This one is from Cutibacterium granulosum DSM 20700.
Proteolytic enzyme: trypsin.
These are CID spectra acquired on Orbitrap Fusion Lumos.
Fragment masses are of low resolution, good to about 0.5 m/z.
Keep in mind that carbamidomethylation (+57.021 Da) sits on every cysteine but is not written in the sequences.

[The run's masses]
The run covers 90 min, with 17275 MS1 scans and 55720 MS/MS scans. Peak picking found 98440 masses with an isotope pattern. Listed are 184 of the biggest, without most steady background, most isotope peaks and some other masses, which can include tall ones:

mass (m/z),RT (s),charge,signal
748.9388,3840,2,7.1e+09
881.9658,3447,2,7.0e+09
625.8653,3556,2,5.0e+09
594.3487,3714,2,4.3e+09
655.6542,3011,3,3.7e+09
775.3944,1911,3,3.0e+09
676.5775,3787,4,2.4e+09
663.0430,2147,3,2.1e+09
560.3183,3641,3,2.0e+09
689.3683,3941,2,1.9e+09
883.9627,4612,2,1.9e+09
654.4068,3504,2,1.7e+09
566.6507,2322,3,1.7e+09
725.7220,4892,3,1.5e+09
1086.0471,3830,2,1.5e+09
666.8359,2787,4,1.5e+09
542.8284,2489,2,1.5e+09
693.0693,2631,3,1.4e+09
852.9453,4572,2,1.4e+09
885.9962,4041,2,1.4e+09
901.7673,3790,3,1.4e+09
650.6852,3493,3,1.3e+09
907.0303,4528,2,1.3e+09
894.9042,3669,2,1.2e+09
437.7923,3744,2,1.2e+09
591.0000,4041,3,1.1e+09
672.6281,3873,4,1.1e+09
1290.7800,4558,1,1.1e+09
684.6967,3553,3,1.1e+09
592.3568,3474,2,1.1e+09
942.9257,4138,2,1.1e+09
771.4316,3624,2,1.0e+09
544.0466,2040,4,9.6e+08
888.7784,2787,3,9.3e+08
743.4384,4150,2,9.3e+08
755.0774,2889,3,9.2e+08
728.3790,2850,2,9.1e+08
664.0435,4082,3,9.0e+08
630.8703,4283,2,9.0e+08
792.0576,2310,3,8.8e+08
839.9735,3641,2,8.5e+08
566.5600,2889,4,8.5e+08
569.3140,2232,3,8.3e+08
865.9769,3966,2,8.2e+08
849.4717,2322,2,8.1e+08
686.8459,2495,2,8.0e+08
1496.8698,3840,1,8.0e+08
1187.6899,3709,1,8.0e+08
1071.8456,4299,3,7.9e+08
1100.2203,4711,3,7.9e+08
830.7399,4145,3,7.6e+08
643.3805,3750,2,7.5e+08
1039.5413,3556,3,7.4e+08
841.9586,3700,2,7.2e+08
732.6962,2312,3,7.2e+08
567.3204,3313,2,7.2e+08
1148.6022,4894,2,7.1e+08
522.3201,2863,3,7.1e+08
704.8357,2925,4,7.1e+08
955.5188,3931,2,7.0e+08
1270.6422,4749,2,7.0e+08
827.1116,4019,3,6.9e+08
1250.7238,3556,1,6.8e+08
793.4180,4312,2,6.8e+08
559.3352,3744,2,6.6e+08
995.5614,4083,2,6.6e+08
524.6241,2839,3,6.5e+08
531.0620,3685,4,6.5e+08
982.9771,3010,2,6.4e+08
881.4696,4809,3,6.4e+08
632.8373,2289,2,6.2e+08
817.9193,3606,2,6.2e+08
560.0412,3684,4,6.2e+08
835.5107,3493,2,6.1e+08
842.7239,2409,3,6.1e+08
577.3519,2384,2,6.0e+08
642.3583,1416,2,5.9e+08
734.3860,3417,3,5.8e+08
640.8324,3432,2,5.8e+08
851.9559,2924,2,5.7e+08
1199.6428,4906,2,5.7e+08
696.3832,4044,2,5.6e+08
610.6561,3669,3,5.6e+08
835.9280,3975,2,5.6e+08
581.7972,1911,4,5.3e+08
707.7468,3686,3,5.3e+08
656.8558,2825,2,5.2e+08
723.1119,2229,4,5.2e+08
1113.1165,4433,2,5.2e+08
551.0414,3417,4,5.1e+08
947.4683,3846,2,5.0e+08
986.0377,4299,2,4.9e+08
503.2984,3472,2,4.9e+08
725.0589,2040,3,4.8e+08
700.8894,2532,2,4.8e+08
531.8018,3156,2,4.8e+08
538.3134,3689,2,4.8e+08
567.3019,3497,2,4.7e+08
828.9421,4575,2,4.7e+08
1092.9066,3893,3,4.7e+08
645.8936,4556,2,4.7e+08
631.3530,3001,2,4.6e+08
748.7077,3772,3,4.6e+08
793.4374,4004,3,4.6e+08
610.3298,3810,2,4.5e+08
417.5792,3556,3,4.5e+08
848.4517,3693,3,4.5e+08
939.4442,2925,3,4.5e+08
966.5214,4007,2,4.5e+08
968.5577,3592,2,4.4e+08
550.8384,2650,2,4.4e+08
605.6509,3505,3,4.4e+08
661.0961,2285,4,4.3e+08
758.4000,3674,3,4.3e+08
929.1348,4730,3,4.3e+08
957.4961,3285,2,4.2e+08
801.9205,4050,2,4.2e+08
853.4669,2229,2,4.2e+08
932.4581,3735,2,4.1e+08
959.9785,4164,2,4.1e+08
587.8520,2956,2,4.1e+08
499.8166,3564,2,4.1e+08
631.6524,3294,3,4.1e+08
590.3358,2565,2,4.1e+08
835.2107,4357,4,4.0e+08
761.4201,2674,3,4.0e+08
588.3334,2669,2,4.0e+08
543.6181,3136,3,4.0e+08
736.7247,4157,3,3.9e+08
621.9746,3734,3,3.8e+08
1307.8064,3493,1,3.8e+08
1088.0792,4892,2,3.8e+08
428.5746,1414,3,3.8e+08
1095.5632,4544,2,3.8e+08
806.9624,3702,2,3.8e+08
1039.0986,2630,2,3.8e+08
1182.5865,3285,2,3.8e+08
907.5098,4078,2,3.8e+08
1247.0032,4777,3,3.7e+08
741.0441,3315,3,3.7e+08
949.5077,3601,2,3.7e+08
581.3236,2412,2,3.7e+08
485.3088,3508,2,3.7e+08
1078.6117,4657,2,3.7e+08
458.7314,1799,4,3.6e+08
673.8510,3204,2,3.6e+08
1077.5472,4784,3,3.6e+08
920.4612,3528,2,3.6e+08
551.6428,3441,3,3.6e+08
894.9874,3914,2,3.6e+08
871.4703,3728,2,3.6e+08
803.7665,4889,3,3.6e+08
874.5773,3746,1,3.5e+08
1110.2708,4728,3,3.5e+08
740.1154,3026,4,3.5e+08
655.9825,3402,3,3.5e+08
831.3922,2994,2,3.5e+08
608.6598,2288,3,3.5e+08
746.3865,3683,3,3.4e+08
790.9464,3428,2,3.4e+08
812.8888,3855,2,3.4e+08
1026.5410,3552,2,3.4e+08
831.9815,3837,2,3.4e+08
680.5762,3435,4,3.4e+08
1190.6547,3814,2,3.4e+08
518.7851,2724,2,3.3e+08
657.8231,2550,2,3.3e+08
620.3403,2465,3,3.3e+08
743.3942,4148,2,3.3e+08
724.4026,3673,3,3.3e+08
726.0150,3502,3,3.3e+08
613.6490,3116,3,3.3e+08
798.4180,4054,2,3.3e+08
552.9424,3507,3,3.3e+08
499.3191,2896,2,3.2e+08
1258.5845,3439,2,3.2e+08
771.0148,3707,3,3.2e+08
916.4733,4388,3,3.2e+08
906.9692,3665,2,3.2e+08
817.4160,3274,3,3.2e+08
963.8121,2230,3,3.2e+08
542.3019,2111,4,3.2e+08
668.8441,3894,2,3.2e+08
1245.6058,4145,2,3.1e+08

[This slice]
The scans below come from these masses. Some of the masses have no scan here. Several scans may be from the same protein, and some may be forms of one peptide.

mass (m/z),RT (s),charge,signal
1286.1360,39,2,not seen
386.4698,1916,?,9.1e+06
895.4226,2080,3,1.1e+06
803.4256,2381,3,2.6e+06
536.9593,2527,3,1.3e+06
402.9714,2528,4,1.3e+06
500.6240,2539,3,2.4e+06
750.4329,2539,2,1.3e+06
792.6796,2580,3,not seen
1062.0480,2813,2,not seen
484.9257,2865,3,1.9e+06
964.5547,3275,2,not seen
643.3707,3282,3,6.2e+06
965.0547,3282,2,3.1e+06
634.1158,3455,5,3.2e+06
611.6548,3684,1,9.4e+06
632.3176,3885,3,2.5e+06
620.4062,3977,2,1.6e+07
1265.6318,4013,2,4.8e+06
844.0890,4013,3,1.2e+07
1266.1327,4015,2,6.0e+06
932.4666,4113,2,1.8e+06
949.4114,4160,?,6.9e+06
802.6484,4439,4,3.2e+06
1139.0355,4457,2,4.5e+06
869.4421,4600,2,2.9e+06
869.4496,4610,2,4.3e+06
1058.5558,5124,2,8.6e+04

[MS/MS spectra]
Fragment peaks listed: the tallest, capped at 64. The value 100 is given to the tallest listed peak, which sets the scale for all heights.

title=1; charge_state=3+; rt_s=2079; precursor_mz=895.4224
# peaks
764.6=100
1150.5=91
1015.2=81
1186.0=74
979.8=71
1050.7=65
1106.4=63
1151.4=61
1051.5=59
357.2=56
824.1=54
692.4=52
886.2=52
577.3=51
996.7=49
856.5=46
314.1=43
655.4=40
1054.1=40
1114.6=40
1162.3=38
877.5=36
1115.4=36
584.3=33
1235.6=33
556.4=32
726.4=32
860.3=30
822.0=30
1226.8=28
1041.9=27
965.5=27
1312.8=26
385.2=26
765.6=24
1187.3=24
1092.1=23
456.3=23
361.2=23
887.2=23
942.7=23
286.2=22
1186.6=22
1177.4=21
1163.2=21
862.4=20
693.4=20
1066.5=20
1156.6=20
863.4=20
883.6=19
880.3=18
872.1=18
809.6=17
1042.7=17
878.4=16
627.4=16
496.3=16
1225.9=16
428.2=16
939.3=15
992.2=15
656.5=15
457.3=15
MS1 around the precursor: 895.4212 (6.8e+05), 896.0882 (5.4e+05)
Candidate peptides: no reliable match

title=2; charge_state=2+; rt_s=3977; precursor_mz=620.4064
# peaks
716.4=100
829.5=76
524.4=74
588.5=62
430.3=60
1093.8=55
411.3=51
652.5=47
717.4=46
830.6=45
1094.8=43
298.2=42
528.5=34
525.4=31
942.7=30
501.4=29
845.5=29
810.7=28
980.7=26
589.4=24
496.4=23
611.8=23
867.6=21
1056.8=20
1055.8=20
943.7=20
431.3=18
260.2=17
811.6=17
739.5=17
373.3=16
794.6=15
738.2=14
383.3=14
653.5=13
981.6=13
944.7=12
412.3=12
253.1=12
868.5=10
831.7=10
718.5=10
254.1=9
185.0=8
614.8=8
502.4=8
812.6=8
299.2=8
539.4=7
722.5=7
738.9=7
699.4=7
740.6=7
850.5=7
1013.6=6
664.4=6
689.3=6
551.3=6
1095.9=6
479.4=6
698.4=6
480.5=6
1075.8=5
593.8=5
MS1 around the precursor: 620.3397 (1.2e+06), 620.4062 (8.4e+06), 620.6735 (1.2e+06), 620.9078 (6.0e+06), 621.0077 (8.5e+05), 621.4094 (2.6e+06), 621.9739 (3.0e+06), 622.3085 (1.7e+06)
Candidate peptides:
1. ALLLLQSAGLIK | high, 99%
From: ABC-type metal ion transport system, periplasmic component/surface antigen (H641_06273, U1FB29)
What each peak is:
b2: 185.0
y2: 260.2
b3: 298.2
y3: 373.3
a4: 383.3
b4: 411.3
y4: 430.3
y4 13C: 431.3
a5: 496.4
y5: 501.4
y5 13C: 502.4
b5: 524.4
b5 13C: 525.4
y10^2: 528.5
y6: 588.5
y6 13C: 589.4
b6: 652.5
b6 13C: 653.5
y7-H2O: 698.4
y7-NH3: 699.4
y7: 716.4
y7 13C: 717.4
b7-NH3: 722.5
b7: 739.5
b7 13C: 740.6
b8: 810.7
b8 13C: 811.6
y8: 829.5
y8 13C: 830.6
b9-NH3: 850.5
b9: 867.6
b9 13C: 868.5
y9: 942.7
y9 13C: 943.7
b10: 980.7
b10 13C: 981.6
y10: 1055.8
b11-H2O: 1075.8
b11: 1093.8
b11 13C: 1094.8

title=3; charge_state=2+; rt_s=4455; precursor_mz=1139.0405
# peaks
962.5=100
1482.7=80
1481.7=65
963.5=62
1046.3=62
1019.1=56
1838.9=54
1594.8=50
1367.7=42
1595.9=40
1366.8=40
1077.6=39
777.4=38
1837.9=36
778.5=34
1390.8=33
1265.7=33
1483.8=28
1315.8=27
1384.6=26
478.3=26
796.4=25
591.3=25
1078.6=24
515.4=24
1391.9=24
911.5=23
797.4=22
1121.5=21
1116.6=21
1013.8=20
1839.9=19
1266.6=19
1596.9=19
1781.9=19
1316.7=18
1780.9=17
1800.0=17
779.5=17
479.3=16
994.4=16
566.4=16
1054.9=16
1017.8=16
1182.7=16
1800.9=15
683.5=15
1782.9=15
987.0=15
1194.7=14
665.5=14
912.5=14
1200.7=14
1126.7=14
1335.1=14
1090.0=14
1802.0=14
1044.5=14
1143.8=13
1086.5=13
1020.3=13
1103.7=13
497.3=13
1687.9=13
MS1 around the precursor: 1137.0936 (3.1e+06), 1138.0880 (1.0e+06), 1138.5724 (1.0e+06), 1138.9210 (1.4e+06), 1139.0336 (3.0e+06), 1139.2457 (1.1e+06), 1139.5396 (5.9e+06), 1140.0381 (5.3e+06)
Candidate peptides:
1. VSGPVGWIDTMGN[Deamidated]GQWLSDTR | fairly high, 95%
From: Chorismate-utilising enzyme C-terminal domain-containing protein (L860_00900, A0A9X5LVA3)
What each peak is:
y4: 478.3
b6: 497.3
y5: 591.3
b7-H2O: 665.5
b7: 683.5
y6: 777.4
b8: 796.4
b9: 911.5
b9 13C: 912.5
y8: 962.5
y8 13C: 963.5
y18^2: 1017.8
y19^2: 1046.3
y9: 1077.6
y9 13C: 1078.6
y10-H2O: 1116.6
b12-H2O: 1182.7
b12: 1200.7
y11: 1265.7
y11 13C: 1266.6
b13: 1315.8
b13 13C: 1316.7
y12: 1366.8
y12 13C: 1367.7
y13: 1481.7
b15-H2O: 1482.7
b15-H2O 13C: 1483.8
y14: 1594.8
y14 13C: 1595.9
y15: 1780.9
b17: 1800.0
b17 13C: 1800.9
y16: 1837.9

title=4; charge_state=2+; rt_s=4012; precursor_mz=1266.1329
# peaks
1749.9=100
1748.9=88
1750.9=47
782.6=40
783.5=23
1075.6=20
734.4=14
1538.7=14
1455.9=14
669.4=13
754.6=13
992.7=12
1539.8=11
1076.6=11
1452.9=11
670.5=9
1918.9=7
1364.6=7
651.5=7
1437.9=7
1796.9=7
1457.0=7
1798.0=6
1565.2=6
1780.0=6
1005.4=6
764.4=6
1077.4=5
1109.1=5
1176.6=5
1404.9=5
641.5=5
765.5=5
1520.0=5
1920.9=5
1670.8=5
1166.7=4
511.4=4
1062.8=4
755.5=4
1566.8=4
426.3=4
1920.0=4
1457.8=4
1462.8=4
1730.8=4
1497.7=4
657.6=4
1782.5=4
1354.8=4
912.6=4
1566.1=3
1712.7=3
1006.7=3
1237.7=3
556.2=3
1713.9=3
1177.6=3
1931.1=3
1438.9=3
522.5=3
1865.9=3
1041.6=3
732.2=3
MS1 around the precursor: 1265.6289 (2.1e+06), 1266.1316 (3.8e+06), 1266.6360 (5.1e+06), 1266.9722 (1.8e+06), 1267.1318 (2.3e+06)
Candidate peptides:
1. IHLFTGIPISSSTTPEDMAEDLR as its M+1 isotope | fairly high, 90%
From: Chorismate-utilising enzyme C-terminal domain-containing protein (L860_00900, A0A9X5LVA3)
What each peak is:
b4: 511.4
a6: 641.5
b6-H2O: 651.5
b6: 669.4
y6: 734.4
a7: 754.6
b7-H2O: 764.4
b7: 782.6
b7 13C: 783.5
b9: 992.7
y9: 1075.6
y9 13C: 1076.6
b11: 1166.7
y10: 1176.6
y10 13C: 1177.6
b13: 1354.8
y12: 1364.6
b14-H2O: 1437.9
b14-H2O 13C: 1438.9
b14: 1455.9
b14 13C: 1457.0
y14: 1538.7
y14 13C: 1539.8
y16-H2O: 1730.8
y16: 1748.9
y16 13C: 1749.9
b17-NH3: 1780.0
b17: 1796.9
b17 13C: 1798.0
y18: 1918.9
y18 13C: 1920.0

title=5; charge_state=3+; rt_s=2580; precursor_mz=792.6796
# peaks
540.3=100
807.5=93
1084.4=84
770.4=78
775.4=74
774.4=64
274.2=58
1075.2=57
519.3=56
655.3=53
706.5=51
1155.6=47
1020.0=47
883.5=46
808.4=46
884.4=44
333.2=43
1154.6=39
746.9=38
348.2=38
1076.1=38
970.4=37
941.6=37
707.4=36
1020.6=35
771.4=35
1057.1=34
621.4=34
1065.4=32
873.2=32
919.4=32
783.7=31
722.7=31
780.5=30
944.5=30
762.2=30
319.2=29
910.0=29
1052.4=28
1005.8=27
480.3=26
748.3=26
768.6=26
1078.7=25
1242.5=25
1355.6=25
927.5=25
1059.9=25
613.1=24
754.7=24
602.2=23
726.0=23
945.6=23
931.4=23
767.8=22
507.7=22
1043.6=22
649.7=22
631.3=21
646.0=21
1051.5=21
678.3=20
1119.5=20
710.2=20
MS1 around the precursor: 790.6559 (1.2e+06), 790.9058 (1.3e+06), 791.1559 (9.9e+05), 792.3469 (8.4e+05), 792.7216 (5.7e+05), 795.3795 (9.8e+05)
Candidate peptides: none found

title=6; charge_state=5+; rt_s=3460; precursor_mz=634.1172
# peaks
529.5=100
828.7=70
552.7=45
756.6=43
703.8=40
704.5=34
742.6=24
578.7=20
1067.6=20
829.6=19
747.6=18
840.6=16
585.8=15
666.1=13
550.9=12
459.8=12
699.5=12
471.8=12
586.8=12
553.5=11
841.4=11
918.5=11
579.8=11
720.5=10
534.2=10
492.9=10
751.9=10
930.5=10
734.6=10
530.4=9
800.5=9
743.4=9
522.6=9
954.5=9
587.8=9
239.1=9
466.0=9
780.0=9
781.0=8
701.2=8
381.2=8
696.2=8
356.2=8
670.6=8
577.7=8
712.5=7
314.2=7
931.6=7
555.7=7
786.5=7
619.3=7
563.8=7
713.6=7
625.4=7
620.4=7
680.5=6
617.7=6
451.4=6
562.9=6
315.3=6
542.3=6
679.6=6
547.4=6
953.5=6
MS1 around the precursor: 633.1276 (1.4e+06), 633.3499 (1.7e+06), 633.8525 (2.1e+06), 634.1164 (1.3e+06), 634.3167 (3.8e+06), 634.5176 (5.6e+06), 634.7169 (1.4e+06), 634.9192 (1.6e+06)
Candidate peptides:
1. [Gln->pyro-Glu]-QMLPSRPHIDDTHPGTIDDDRWLQLAR | high, 99%
From: Chorismate-utilising enzyme C-terminal domain-containing protein (L860_00900, A0A9X5LVA3)
What each peak is:
b3: 356.2
b8^2: 466.0
y7^2: 471.8
y8^2: 529.5
y14^3: 552.7
b6: 696.2
b19^3: 704.5
b13^2: 756.6
y13^2: 780.0
y6: 786.5
y14^2: 828.7
b8: 930.5
b8 13C: 931.6

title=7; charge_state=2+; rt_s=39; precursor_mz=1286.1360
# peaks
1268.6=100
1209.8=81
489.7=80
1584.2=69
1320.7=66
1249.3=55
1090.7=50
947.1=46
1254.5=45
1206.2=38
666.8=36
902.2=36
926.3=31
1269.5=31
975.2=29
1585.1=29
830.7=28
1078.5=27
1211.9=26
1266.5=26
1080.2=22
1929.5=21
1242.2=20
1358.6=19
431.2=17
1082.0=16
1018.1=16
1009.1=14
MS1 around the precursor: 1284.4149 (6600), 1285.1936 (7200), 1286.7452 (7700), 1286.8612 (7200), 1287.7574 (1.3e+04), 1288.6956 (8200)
Candidate peptides: no confident match

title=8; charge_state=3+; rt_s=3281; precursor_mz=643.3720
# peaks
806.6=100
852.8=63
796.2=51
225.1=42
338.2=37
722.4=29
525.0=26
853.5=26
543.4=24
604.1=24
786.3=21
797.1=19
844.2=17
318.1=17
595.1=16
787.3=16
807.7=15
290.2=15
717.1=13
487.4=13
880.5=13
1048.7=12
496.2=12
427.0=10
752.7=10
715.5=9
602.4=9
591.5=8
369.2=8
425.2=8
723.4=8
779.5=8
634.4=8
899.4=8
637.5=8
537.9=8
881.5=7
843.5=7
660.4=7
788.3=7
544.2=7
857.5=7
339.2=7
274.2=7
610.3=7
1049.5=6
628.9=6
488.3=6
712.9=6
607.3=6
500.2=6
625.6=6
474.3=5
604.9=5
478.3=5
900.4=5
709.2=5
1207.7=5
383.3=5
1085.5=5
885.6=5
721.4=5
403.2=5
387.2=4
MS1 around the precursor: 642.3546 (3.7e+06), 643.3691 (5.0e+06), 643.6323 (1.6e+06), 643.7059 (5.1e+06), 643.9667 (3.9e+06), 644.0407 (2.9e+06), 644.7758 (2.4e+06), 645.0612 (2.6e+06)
Candidate peptides:
1. SHISALLGTPVHLDLQVK | high, 99%
From: GTPase Era (era, U1GP68)
What each peak is:
b2: 225.1
b3: 338.2
b4: 425.2
y7^2: 427.0
y4: 487.4
b5: 496.2
y9^2: 525.0
y11-H2O^2 or b17^3: 595.1
y5: 602.4
y11^2: 604.1
b12^2: 607.3
y12^2: 660.4
y6: 715.5
y13^2: 717.1
b14^2: 721.4
b7: 722.4
b7 13C: 723.4
y14^2: 752.7
b8: 779.5
y15^2: 796.2
y16^2: 852.8
b9: 880.5
b9 13C: 881.5
y9: 1048.7
y9 13C: 1049.5

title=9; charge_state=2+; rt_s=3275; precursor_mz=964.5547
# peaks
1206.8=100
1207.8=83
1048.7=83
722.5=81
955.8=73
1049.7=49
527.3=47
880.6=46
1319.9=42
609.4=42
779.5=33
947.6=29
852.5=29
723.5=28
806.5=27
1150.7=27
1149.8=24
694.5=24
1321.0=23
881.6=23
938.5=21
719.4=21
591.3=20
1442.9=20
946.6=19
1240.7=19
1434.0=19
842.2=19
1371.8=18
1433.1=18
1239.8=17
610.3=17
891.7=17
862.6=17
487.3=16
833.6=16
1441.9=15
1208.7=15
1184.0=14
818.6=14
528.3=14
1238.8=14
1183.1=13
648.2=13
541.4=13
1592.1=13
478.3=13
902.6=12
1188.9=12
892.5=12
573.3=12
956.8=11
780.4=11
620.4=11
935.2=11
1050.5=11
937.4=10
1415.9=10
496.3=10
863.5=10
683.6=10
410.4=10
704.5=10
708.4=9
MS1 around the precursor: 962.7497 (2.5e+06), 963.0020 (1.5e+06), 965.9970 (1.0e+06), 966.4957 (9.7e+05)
Same neutral mass as scan 8, in a different charge state and at about the same time. The peaks in common include scan 8's b5, b7, b8, b9, y4 and y9.
Candidate peptides:
1. SHISALLGTPVHLDLQVK | high, 99%
From: GTPase Era (era, U1GP68)
What each peak is:
b5-H2O: 478.3
y4: 487.3
b5: 496.3
b6-H2O: 591.3
b6: 609.4
b6 13C: 610.3
a7: 694.5
b7-H2O: 704.5
b7: 722.5
b7 13C: 723.5
b8: 779.5
b8 13C: 780.4
b16^2: 842.2
y7: 852.5
b9-H2O: 862.6
b9-H2O 13C: 863.5
b9: 880.6
b9 13C: 881.6
b17^2: 891.7
prec-H2O^2: 955.8
y9: 1048.7
y9 13C: 1049.7
y10: 1149.8
y11: 1206.8
y11 13C: 1207.8
y12: 1319.9
y12 13C: 1321.0
y13-NH3: 1415.9
b14: 1441.9

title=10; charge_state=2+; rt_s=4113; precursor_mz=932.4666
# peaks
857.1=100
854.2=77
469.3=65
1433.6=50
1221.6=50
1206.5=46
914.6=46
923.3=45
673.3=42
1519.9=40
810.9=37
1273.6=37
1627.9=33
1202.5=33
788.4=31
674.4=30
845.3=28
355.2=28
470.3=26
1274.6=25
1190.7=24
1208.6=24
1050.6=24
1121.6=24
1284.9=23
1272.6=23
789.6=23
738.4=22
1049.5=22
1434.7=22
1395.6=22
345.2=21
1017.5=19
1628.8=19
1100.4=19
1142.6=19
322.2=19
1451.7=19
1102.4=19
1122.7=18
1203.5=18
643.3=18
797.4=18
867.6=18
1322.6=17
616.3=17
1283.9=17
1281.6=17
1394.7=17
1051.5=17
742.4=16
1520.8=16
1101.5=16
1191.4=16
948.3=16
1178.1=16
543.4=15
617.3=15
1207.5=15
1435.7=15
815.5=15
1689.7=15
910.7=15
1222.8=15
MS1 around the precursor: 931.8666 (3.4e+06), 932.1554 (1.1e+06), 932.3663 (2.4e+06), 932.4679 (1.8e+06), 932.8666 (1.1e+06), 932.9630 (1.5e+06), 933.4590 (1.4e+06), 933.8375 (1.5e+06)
Candidate peptides:
1. TVVIDDPGSLESFMTPR | low, 55%
2. other | low, 45%
From: Chorismate-utilising enzyme C-terminal domain-containing protein (L860_00900, A0A9X5LVA3), if the peptide is right
What each peak is:
y3-H2O: 355.2
b6: 643.3
y6: 738.4
b8: 797.4
y7: 867.6
prec-H2O^2: 923.3
y9-H2O: 1049.5
y9-NH3: 1050.6
y9-NH3 13C: 1051.5
y11: 1221.6
y11 13C: 1222.8
y13: 1451.7
b16: 1689.7

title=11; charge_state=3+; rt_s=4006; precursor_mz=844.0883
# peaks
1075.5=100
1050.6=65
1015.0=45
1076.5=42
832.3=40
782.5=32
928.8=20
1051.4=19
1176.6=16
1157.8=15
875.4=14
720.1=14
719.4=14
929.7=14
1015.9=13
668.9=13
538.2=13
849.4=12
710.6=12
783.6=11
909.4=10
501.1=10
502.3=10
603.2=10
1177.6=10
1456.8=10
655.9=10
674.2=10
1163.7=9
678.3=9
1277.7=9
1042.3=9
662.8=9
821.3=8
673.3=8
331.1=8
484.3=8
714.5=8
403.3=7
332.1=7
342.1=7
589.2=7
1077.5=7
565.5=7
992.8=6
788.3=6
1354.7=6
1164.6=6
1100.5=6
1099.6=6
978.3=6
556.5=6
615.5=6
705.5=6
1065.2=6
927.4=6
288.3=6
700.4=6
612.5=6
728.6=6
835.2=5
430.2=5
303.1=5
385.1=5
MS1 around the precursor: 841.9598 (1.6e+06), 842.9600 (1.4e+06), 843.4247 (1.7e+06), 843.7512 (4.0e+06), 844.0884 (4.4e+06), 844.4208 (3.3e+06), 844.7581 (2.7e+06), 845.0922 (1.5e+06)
Candidate peptides:
1. IHLFTGIPISSSTTPEDMAEDLR | high, 99%
From: Chorismate-utilising enzyme C-terminal domain-containing protein (L860_00900, A0A9X5LVA3)
What each peak is:
y2: 288.3
y3: 403.3
y9^2: 538.2
y5: 603.2
b5: 612.5
b13-H2O^2: 668.9
b13^2: 678.3
b14-H2O^2: 719.4
b14^2: 728.6
b7: 782.5
b7 13C: 783.6
y7-NH3 or b16-H2O^2: 832.3
y7: 849.4
y16^2: 875.4
b9: 992.8
y9: 1075.5
y9 13C: 1076.5
y10: 1176.6
y10 13C: 1177.6
y11: 1277.7
b13: 1354.7

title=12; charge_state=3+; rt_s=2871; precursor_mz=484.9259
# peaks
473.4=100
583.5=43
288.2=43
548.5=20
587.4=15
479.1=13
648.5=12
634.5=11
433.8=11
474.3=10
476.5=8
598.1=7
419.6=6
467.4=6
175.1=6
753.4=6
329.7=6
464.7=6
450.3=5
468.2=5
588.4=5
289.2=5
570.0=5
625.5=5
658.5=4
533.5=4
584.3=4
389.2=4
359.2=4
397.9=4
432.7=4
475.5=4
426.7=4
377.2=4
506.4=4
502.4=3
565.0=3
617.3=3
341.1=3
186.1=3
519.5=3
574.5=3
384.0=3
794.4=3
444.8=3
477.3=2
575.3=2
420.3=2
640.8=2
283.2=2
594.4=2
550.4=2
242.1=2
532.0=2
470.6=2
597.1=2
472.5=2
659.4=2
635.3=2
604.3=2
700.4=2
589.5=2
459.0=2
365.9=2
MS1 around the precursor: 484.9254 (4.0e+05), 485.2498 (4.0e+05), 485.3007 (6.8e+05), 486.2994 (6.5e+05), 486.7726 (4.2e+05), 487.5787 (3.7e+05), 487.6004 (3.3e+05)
Candidate peptides:
1. GKEWDHILADLR | high, 99%
From: Uncharacterized protein (H641_08120, U1EV35)
What each peak is:
y1: 175.1
b2: 186.1
y2: 288.2
b6^2: 377.2
b7^2: 433.8
y4: 474.3
y4 13C: 475.5
prec-H2O^3: 479.1
b10^2: 583.5
y5: 587.4
y5 13C: 588.4
y10^2: 634.5
y6: 700.4
b6: 753.4

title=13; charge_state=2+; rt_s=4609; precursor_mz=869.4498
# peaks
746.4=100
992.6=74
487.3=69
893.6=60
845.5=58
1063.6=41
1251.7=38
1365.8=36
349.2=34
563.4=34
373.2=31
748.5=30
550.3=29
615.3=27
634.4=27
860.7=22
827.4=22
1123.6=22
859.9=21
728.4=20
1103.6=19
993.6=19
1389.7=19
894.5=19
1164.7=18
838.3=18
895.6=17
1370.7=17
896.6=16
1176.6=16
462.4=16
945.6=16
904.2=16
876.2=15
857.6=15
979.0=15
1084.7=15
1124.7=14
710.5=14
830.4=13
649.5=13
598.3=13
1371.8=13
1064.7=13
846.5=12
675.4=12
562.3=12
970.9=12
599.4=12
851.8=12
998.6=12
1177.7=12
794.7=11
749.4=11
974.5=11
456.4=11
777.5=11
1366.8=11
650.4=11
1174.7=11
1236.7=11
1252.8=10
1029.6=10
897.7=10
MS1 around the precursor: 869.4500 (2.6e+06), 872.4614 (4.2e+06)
Candidate peptides:
1. TEFALLAVFMQNPEK | high, 99%
From: Response regulator MprA (H641_02638, U1GLM2)
What each peak is:
y3: 373.2
y4: 487.3
b5: 562.3
y5-NH3: 598.3
y5: 615.3
b6: 675.4
b7-H2O or y6-H2O: 728.4
y6 or b7: 746.4
b8-H2O: 827.4
b8: 845.5
b8 13C: 846.5
prec-H2O^2: 860.7
y7: 893.6
y7 13C: 894.5
y8-H2O or b9-H2O: 974.5
y8 or b9: 992.6
y9: 1063.6
y9 13C: 1064.7
b10: 1123.6
b10 13C: 1124.7
y10: 1176.6
y10 13C: 1177.7
b11: 1251.7
b11 13C: 1252.8
b12: 1365.8
b12 13C: 1366.8

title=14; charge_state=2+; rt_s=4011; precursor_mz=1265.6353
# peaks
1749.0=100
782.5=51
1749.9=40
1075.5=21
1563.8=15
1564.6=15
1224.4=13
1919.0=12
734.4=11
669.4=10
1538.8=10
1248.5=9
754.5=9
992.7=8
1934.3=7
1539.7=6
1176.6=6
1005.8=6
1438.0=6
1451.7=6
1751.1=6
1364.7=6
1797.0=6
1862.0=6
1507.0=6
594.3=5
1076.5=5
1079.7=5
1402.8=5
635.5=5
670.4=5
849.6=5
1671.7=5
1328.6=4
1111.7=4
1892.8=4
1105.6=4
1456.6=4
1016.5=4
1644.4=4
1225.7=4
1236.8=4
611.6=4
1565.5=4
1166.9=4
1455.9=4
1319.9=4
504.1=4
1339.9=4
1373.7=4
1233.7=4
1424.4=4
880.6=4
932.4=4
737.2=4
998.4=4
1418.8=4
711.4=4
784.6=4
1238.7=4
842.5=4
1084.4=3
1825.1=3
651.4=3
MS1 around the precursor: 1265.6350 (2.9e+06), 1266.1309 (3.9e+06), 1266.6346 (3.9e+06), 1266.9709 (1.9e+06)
The same neutral mass as scan 11, in a different charge state and at about the same time. The peaks in common include that scan's b7, b9, y7, y9 and y10.
Candidate peptides:
1. IHLFTGIPISSSTTPEDMAEDLR | high, 99%
From: Chorismate-utilising enzyme C-terminal domain-containing protein (L860_00900, A0A9X5LVA3)
What each peak is:
b5-H2O: 594.3
b6-H2O: 651.4
b6: 669.4
b6 13C: 670.4
y6: 734.4
a7: 754.5
b7: 782.5
y7: 849.6
b9: 992.7
y9: 1075.5
y9 13C: 1076.5
b10: 1079.7
b11: 1166.9
y10: 1176.6
y12: 1364.7
b14-H2O: 1438.0
y13: 1451.7
b14: 1455.9
y14: 1538.8
y14 13C: 1539.7
y16: 1749.0
y16 13C: 1749.9
b17: 1797.0
y17: 1862.0
y18: 1919.0

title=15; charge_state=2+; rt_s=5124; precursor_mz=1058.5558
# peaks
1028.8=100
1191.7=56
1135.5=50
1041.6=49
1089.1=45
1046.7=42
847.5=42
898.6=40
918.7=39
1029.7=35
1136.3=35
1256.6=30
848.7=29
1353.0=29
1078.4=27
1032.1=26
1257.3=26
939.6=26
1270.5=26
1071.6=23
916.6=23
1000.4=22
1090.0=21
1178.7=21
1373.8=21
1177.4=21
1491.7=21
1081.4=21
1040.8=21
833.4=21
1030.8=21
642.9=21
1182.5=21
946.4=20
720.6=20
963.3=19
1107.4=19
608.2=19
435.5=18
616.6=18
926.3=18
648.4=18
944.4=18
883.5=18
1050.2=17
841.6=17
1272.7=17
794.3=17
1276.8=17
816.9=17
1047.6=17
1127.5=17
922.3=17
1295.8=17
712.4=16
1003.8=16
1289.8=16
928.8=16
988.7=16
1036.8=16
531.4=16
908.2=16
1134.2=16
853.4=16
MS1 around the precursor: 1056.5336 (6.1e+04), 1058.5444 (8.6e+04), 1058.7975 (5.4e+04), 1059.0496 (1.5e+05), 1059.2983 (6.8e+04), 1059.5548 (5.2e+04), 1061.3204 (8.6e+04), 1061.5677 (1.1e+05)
Candidate peptides: none found

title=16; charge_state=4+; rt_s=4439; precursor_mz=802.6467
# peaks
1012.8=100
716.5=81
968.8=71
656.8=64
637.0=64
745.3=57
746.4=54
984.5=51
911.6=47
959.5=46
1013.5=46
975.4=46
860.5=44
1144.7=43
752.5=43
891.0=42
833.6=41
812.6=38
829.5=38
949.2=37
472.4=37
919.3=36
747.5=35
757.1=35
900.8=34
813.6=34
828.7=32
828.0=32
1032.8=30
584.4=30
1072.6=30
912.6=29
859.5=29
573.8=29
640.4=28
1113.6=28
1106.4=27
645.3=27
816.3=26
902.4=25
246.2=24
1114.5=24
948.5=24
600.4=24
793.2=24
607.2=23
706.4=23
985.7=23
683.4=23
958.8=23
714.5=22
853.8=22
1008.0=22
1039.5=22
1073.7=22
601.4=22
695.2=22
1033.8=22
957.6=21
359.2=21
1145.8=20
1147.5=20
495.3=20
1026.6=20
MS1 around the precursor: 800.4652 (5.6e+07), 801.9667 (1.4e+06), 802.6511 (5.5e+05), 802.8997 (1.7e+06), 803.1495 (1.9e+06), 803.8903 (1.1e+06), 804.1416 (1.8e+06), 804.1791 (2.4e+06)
Candidate peptides:
1. DAVGDRVDGLDAGADDYMVKPFALDELLAR | high, 99%
From: Response regulator MprA (H641_02638, U1GLM2)
What each peak is:
y2: 246.2
y3 or y6^2: 359.2
y4: 472.4
y5: 601.4
y11^2: 637.0
b14^2 or y17^3: 656.8
b15^2: 714.5
y6: 716.5
y7: 829.5
y14^2: 833.6
b17^2: 853.8
y15^2: 891.0
b18^2: 919.3
y16^2: 948.5
b19^2: 968.8
y17^2: 984.5
y28^3: 1008.0
y18^2: 1012.8
b20^2: 1032.8
b11: 1113.6
b11 13C: 1114.5
y10: 1144.7
y10 13C: 1145.8

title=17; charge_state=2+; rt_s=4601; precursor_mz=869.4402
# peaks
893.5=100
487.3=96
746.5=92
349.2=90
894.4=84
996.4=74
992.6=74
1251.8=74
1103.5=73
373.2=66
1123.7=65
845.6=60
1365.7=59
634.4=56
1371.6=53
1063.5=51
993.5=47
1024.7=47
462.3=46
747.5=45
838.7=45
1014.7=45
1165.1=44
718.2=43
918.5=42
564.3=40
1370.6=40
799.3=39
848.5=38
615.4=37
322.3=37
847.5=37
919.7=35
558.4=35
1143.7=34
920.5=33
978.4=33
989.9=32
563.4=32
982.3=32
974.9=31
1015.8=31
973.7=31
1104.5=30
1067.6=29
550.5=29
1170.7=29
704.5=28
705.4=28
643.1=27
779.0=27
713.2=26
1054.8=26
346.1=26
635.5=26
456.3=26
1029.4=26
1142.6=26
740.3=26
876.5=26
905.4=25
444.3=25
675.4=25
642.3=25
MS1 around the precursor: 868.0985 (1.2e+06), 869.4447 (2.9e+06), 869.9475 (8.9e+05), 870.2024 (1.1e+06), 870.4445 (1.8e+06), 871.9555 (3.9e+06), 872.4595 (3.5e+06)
The same precursor as scan 13 and at about the same time. Shared peaks include that scan's b10, b11, b12, y3, y4, y5, y7 and y9.
Candidate peptides:
1. TEFALLAVFMQNPEK | fairly high, 90%
From: Response regulator MprA (H641_02638, U1GLM2)
What each peak is:
y3: 373.2
y4: 487.3
y5: 615.4
b6: 675.4
b7 or y6: 746.5
b8: 845.6
y7-NH3: 876.5
y7: 893.5
y8 or b9: 992.6
y9: 1063.5
b10: 1123.7
b11: 1251.8
b12: 1365.7

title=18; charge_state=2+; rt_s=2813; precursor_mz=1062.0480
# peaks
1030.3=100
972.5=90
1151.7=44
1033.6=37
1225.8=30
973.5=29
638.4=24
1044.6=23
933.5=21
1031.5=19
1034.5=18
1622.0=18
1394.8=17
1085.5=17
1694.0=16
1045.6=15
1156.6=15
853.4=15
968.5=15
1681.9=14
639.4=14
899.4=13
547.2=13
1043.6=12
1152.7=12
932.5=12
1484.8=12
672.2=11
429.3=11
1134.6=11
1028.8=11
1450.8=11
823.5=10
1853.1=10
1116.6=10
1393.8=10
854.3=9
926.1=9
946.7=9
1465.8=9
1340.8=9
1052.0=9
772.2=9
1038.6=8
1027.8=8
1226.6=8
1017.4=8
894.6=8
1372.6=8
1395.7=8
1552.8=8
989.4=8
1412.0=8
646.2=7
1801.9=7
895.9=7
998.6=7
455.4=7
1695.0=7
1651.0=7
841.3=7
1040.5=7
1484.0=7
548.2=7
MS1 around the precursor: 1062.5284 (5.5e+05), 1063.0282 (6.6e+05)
Candidate peptides:
1. LSQIPSGGNIAIPNDATNQGR | fairly high, 90%
From: ABC-type metal ion transport system, periplasmic component/surface antigen (H641_06273, U1FB29)
What each peak is:
y6: 646.2
y17^2: 841.3
y9: 972.5
y9 13C: 973.5
b11: 1038.6
y10: 1085.5
b12-NH3: 1134.6
b12: 1151.7
b12 13C: 1152.7
y11: 1156.6
y17: 1681.9

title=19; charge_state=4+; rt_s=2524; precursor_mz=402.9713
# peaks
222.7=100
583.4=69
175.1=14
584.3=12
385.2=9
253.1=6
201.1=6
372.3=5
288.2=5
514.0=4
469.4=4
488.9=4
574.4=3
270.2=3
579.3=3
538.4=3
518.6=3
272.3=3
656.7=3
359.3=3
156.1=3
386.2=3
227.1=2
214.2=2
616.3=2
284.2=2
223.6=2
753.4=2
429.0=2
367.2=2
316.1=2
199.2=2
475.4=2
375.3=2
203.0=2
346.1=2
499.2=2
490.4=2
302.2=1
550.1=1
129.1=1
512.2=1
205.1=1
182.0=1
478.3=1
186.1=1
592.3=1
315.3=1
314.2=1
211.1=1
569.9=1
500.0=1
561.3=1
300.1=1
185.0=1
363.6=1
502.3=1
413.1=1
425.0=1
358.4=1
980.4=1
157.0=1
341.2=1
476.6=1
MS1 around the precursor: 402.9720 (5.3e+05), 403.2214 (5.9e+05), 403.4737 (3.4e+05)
Relative to scan 12, the neutral mass is about 156.10 Da heavier. Shared peaks include scan 12's b6, b10^2 and y1.
Candidate peptides:
1. GKEWDHILADLRR | high, 99%
From: Uncharacterized protein (H641_08120, U1EV35)
What each peak is:
y1: 175.1
y3^2: 222.7
y6^2: 372.3
b10-H2O^2: 574.4
b10^2: 583.4
b5: 616.3
b6: 753.4

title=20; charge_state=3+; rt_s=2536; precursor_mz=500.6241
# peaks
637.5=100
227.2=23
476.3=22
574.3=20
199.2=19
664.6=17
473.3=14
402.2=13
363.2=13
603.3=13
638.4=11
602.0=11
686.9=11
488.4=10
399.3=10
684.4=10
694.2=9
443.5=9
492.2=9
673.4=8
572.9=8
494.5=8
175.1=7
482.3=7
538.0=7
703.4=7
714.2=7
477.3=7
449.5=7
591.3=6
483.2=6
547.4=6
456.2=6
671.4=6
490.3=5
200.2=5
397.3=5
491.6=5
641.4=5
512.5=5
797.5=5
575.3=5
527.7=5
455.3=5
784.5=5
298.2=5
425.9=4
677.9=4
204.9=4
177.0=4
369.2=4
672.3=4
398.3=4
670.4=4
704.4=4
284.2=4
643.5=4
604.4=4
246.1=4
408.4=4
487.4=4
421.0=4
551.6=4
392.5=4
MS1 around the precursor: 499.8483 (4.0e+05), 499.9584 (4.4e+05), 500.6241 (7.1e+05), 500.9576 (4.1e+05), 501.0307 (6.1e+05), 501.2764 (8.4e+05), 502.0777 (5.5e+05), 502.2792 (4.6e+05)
Candidate peptides:
1. LLAQVRDDLITSR | high, 98%
From: Chorismate-utilising enzyme C-terminal domain-containing protein (L860_00900, A0A9X5LVA3)
What each peak is:
y1: 175.1
a2: 199.2
b2: 227.2
b3: 298.2
y3: 363.2
y4: 476.3
y4 13C: 477.3
y8^2: 488.4
y9^2: 538.0
y10^2: 602.0
y11^2: 637.5
y12^2: 694.2

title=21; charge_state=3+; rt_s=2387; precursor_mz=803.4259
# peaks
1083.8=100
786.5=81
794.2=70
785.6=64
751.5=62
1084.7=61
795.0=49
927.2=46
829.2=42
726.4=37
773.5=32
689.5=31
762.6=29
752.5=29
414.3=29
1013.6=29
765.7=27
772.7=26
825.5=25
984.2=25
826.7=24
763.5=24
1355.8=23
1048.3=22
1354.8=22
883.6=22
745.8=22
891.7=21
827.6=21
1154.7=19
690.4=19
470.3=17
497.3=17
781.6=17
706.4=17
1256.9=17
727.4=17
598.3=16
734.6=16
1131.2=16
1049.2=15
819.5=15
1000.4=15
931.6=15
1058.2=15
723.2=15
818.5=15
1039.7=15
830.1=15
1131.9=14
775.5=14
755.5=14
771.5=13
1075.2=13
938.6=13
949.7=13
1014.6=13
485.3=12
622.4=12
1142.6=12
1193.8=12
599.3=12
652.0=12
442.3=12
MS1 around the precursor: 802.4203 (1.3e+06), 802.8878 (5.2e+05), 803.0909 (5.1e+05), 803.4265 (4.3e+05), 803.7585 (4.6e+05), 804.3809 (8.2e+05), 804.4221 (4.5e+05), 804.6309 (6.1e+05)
Candidate peptides: no reliable match

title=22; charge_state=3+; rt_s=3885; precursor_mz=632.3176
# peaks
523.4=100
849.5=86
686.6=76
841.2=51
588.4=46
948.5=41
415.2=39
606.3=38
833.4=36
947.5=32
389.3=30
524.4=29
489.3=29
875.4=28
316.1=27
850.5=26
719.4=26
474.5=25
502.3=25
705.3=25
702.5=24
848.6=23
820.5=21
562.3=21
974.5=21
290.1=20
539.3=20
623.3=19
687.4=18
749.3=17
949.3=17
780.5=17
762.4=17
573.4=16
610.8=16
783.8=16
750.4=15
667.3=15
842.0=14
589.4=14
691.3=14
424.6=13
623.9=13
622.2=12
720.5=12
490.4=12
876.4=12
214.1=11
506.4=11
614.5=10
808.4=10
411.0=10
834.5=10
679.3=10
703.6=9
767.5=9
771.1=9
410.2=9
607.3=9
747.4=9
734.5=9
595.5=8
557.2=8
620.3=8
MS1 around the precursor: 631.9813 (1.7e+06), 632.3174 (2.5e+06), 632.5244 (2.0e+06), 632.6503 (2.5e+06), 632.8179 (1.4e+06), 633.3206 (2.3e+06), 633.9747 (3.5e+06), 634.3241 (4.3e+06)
Candidate peptides:
1. DELPHSVAVEIVEMGNR | high, 99%
From: GTPase Era (era, U1GP68)
What each peak is:
b10^2: 539.3
y5: 606.3
y5 13C: 607.3
b6: 679.3
y6: 705.3
b8: 849.5
b8 13C: 850.5
y8: 947.5
b9: 948.5
b9 13C: 949.3

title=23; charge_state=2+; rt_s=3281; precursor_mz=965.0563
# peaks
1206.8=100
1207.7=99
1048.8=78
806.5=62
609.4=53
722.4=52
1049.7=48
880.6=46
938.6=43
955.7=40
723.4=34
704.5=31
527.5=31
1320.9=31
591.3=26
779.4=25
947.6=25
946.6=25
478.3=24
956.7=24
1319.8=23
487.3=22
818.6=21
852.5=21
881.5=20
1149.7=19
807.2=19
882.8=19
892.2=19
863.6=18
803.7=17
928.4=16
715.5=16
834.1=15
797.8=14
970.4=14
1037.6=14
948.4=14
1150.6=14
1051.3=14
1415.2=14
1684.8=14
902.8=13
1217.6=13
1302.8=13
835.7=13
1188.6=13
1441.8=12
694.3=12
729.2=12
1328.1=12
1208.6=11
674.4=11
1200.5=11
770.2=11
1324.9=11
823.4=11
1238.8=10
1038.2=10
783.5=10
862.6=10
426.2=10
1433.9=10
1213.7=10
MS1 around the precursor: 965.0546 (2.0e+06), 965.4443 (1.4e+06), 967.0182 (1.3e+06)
Candidate peptides:
1. SHISALLGTPVHLDLQVK as its M+1 isotope | fairly high, 90%
From: GTPase Era (era, U1GP68)
What each peak is:
b5-H2O: 478.3
y4: 487.3
b6-H2O: 591.3
b6: 609.4
b7-H2O: 704.5
y6: 715.5
b7: 722.4
b8: 779.4
y7: 852.5
b9-H2O: 862.6
b9: 880.6
b9 13C: 881.5
prec-H2O^2: 955.7
y9: 1048.8
y9 13C: 1049.7
y10: 1149.7
y10 13C: 1150.6
y11: 1206.8
b12: 1213.7
y12-NH3: 1302.8
y12: 1319.8
b14: 1441.8

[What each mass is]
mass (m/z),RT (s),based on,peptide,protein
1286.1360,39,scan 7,unknown,-
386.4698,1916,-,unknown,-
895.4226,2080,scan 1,unknown,-
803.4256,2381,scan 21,unknown,-
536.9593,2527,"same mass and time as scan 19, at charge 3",GKEWDHILADLRR,Uncharacterized protein (U1EV35)
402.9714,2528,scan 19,GKEWDHILADLRR,Uncharacterized protein (U1EV35)
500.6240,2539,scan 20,LLAQVRDDLITSR,Chorismate-utilising enzyme C-terminal domain-containing protein (A0A9X5LVA3)
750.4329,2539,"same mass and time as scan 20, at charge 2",LLAQVRDDLITSR,Chorismate-utilising enzyme C-terminal domain-containing protein (A0A9X5LVA3)
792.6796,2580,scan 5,unknown,-
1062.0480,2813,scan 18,LSQIPSGGNIAIPNDATNQGR,"ABC-type metal ion transport system, periplasmic component/surface antigen (U1FB29)"
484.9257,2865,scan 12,GKEWDHILADLR,Uncharacterized protein (U1EV35)
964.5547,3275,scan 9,SHISALLGTPVHLDLQVK,era
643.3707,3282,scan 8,SHISALLGTPVHLDLQVK,era
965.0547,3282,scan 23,SHISALLGTPVHLDLQVK as its M+1 isotope,era
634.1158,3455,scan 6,[Gln->pyro-Glu]-QMLPSRPHIDDTHPGTIDDDRWLQLAR,Chorismate-utilising enzyme C-terminal domain-containing protein (A0A9X5LVA3)
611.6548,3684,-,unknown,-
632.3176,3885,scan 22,DELPHSVAVEIVEMGNR,era
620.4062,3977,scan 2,ALLLLQSAGLIK,"ABC-type metal ion transport system, periplasmic component/surface antigen (U1FB29)"
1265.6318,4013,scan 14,IHLFTGIPISSSTTPEDMAEDLR,Chorismate-utilising enzyme C-terminal domain-containing protein (A0A9X5LVA3)
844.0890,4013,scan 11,IHLFTGIPISSSTTPEDMAEDLR,Chorismate-utilising enzyme C-terminal domain-containing protein (A0A9X5LVA3)
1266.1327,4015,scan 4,IHLFTGIPISSSTTPEDMAEDLR as its M+1 isotope,Chorismate-utilising enzyme C-terminal domain-containing protein (A0A9X5LVA3)
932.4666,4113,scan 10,TVVIDDPGSLESFMTPR (uncertain),"Chorismate-utilising enzyme C-terminal domain-containing protein (A0A9X5LVA3), if the peptide is right"
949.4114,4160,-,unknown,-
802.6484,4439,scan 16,DAVGDRVDGLDAGADDYMVKPFALDELLAR,Response regulator MprA (U1GLM2)
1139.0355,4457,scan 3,VSGPVGWIDTMGN[Deamidated]GQWLSDTR,Chorismate-utilising enzyme C-terminal domain-containing protein (A0A9X5LVA3)
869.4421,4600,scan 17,TEFALLAVFMQNPEK,Response regulator MprA (U1GLM2)
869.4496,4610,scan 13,TEFALLAVFMQNPEK,Response regulator MprA (U1GLM2)
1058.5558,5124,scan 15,unknown,-

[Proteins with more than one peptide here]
- Scans 2 and 18: 2 peptides of ABC-type metal ion transport system, periplasmic component/surface antigen (H641_06273, U1FB29). These scans cover residues 142-174 of its 313 residues.
- Scans 3, 4, 6, 11, 14 and 20: 4 peptides of Chorismate-utilising enzyme C-terminal domain-containing protein (L860_00900, A0A9X5LVA3). These scans cover residues 135-161, 220-232, 347-367 and 379-401 of its 414 residues. Scan 10 may belong here too.
- Scans 8, 9, 22 and 23: 2 peptides of GTPase Era (era, U1GP68). These scans cover residues 246-262 and 306-323 of its 340 residues.
- Scans 12 and 19: 2 peptides of Uncharacterized protein (H641_08120, U1EV35). These scans cover residues 31-43 of its 72 residues.
- Scans 13, 16 and 17: 2 peptides of Response regulator MprA (H641_02638, U1GLM2). These scans cover residues 84-113 and 160-174 of its 232 residues.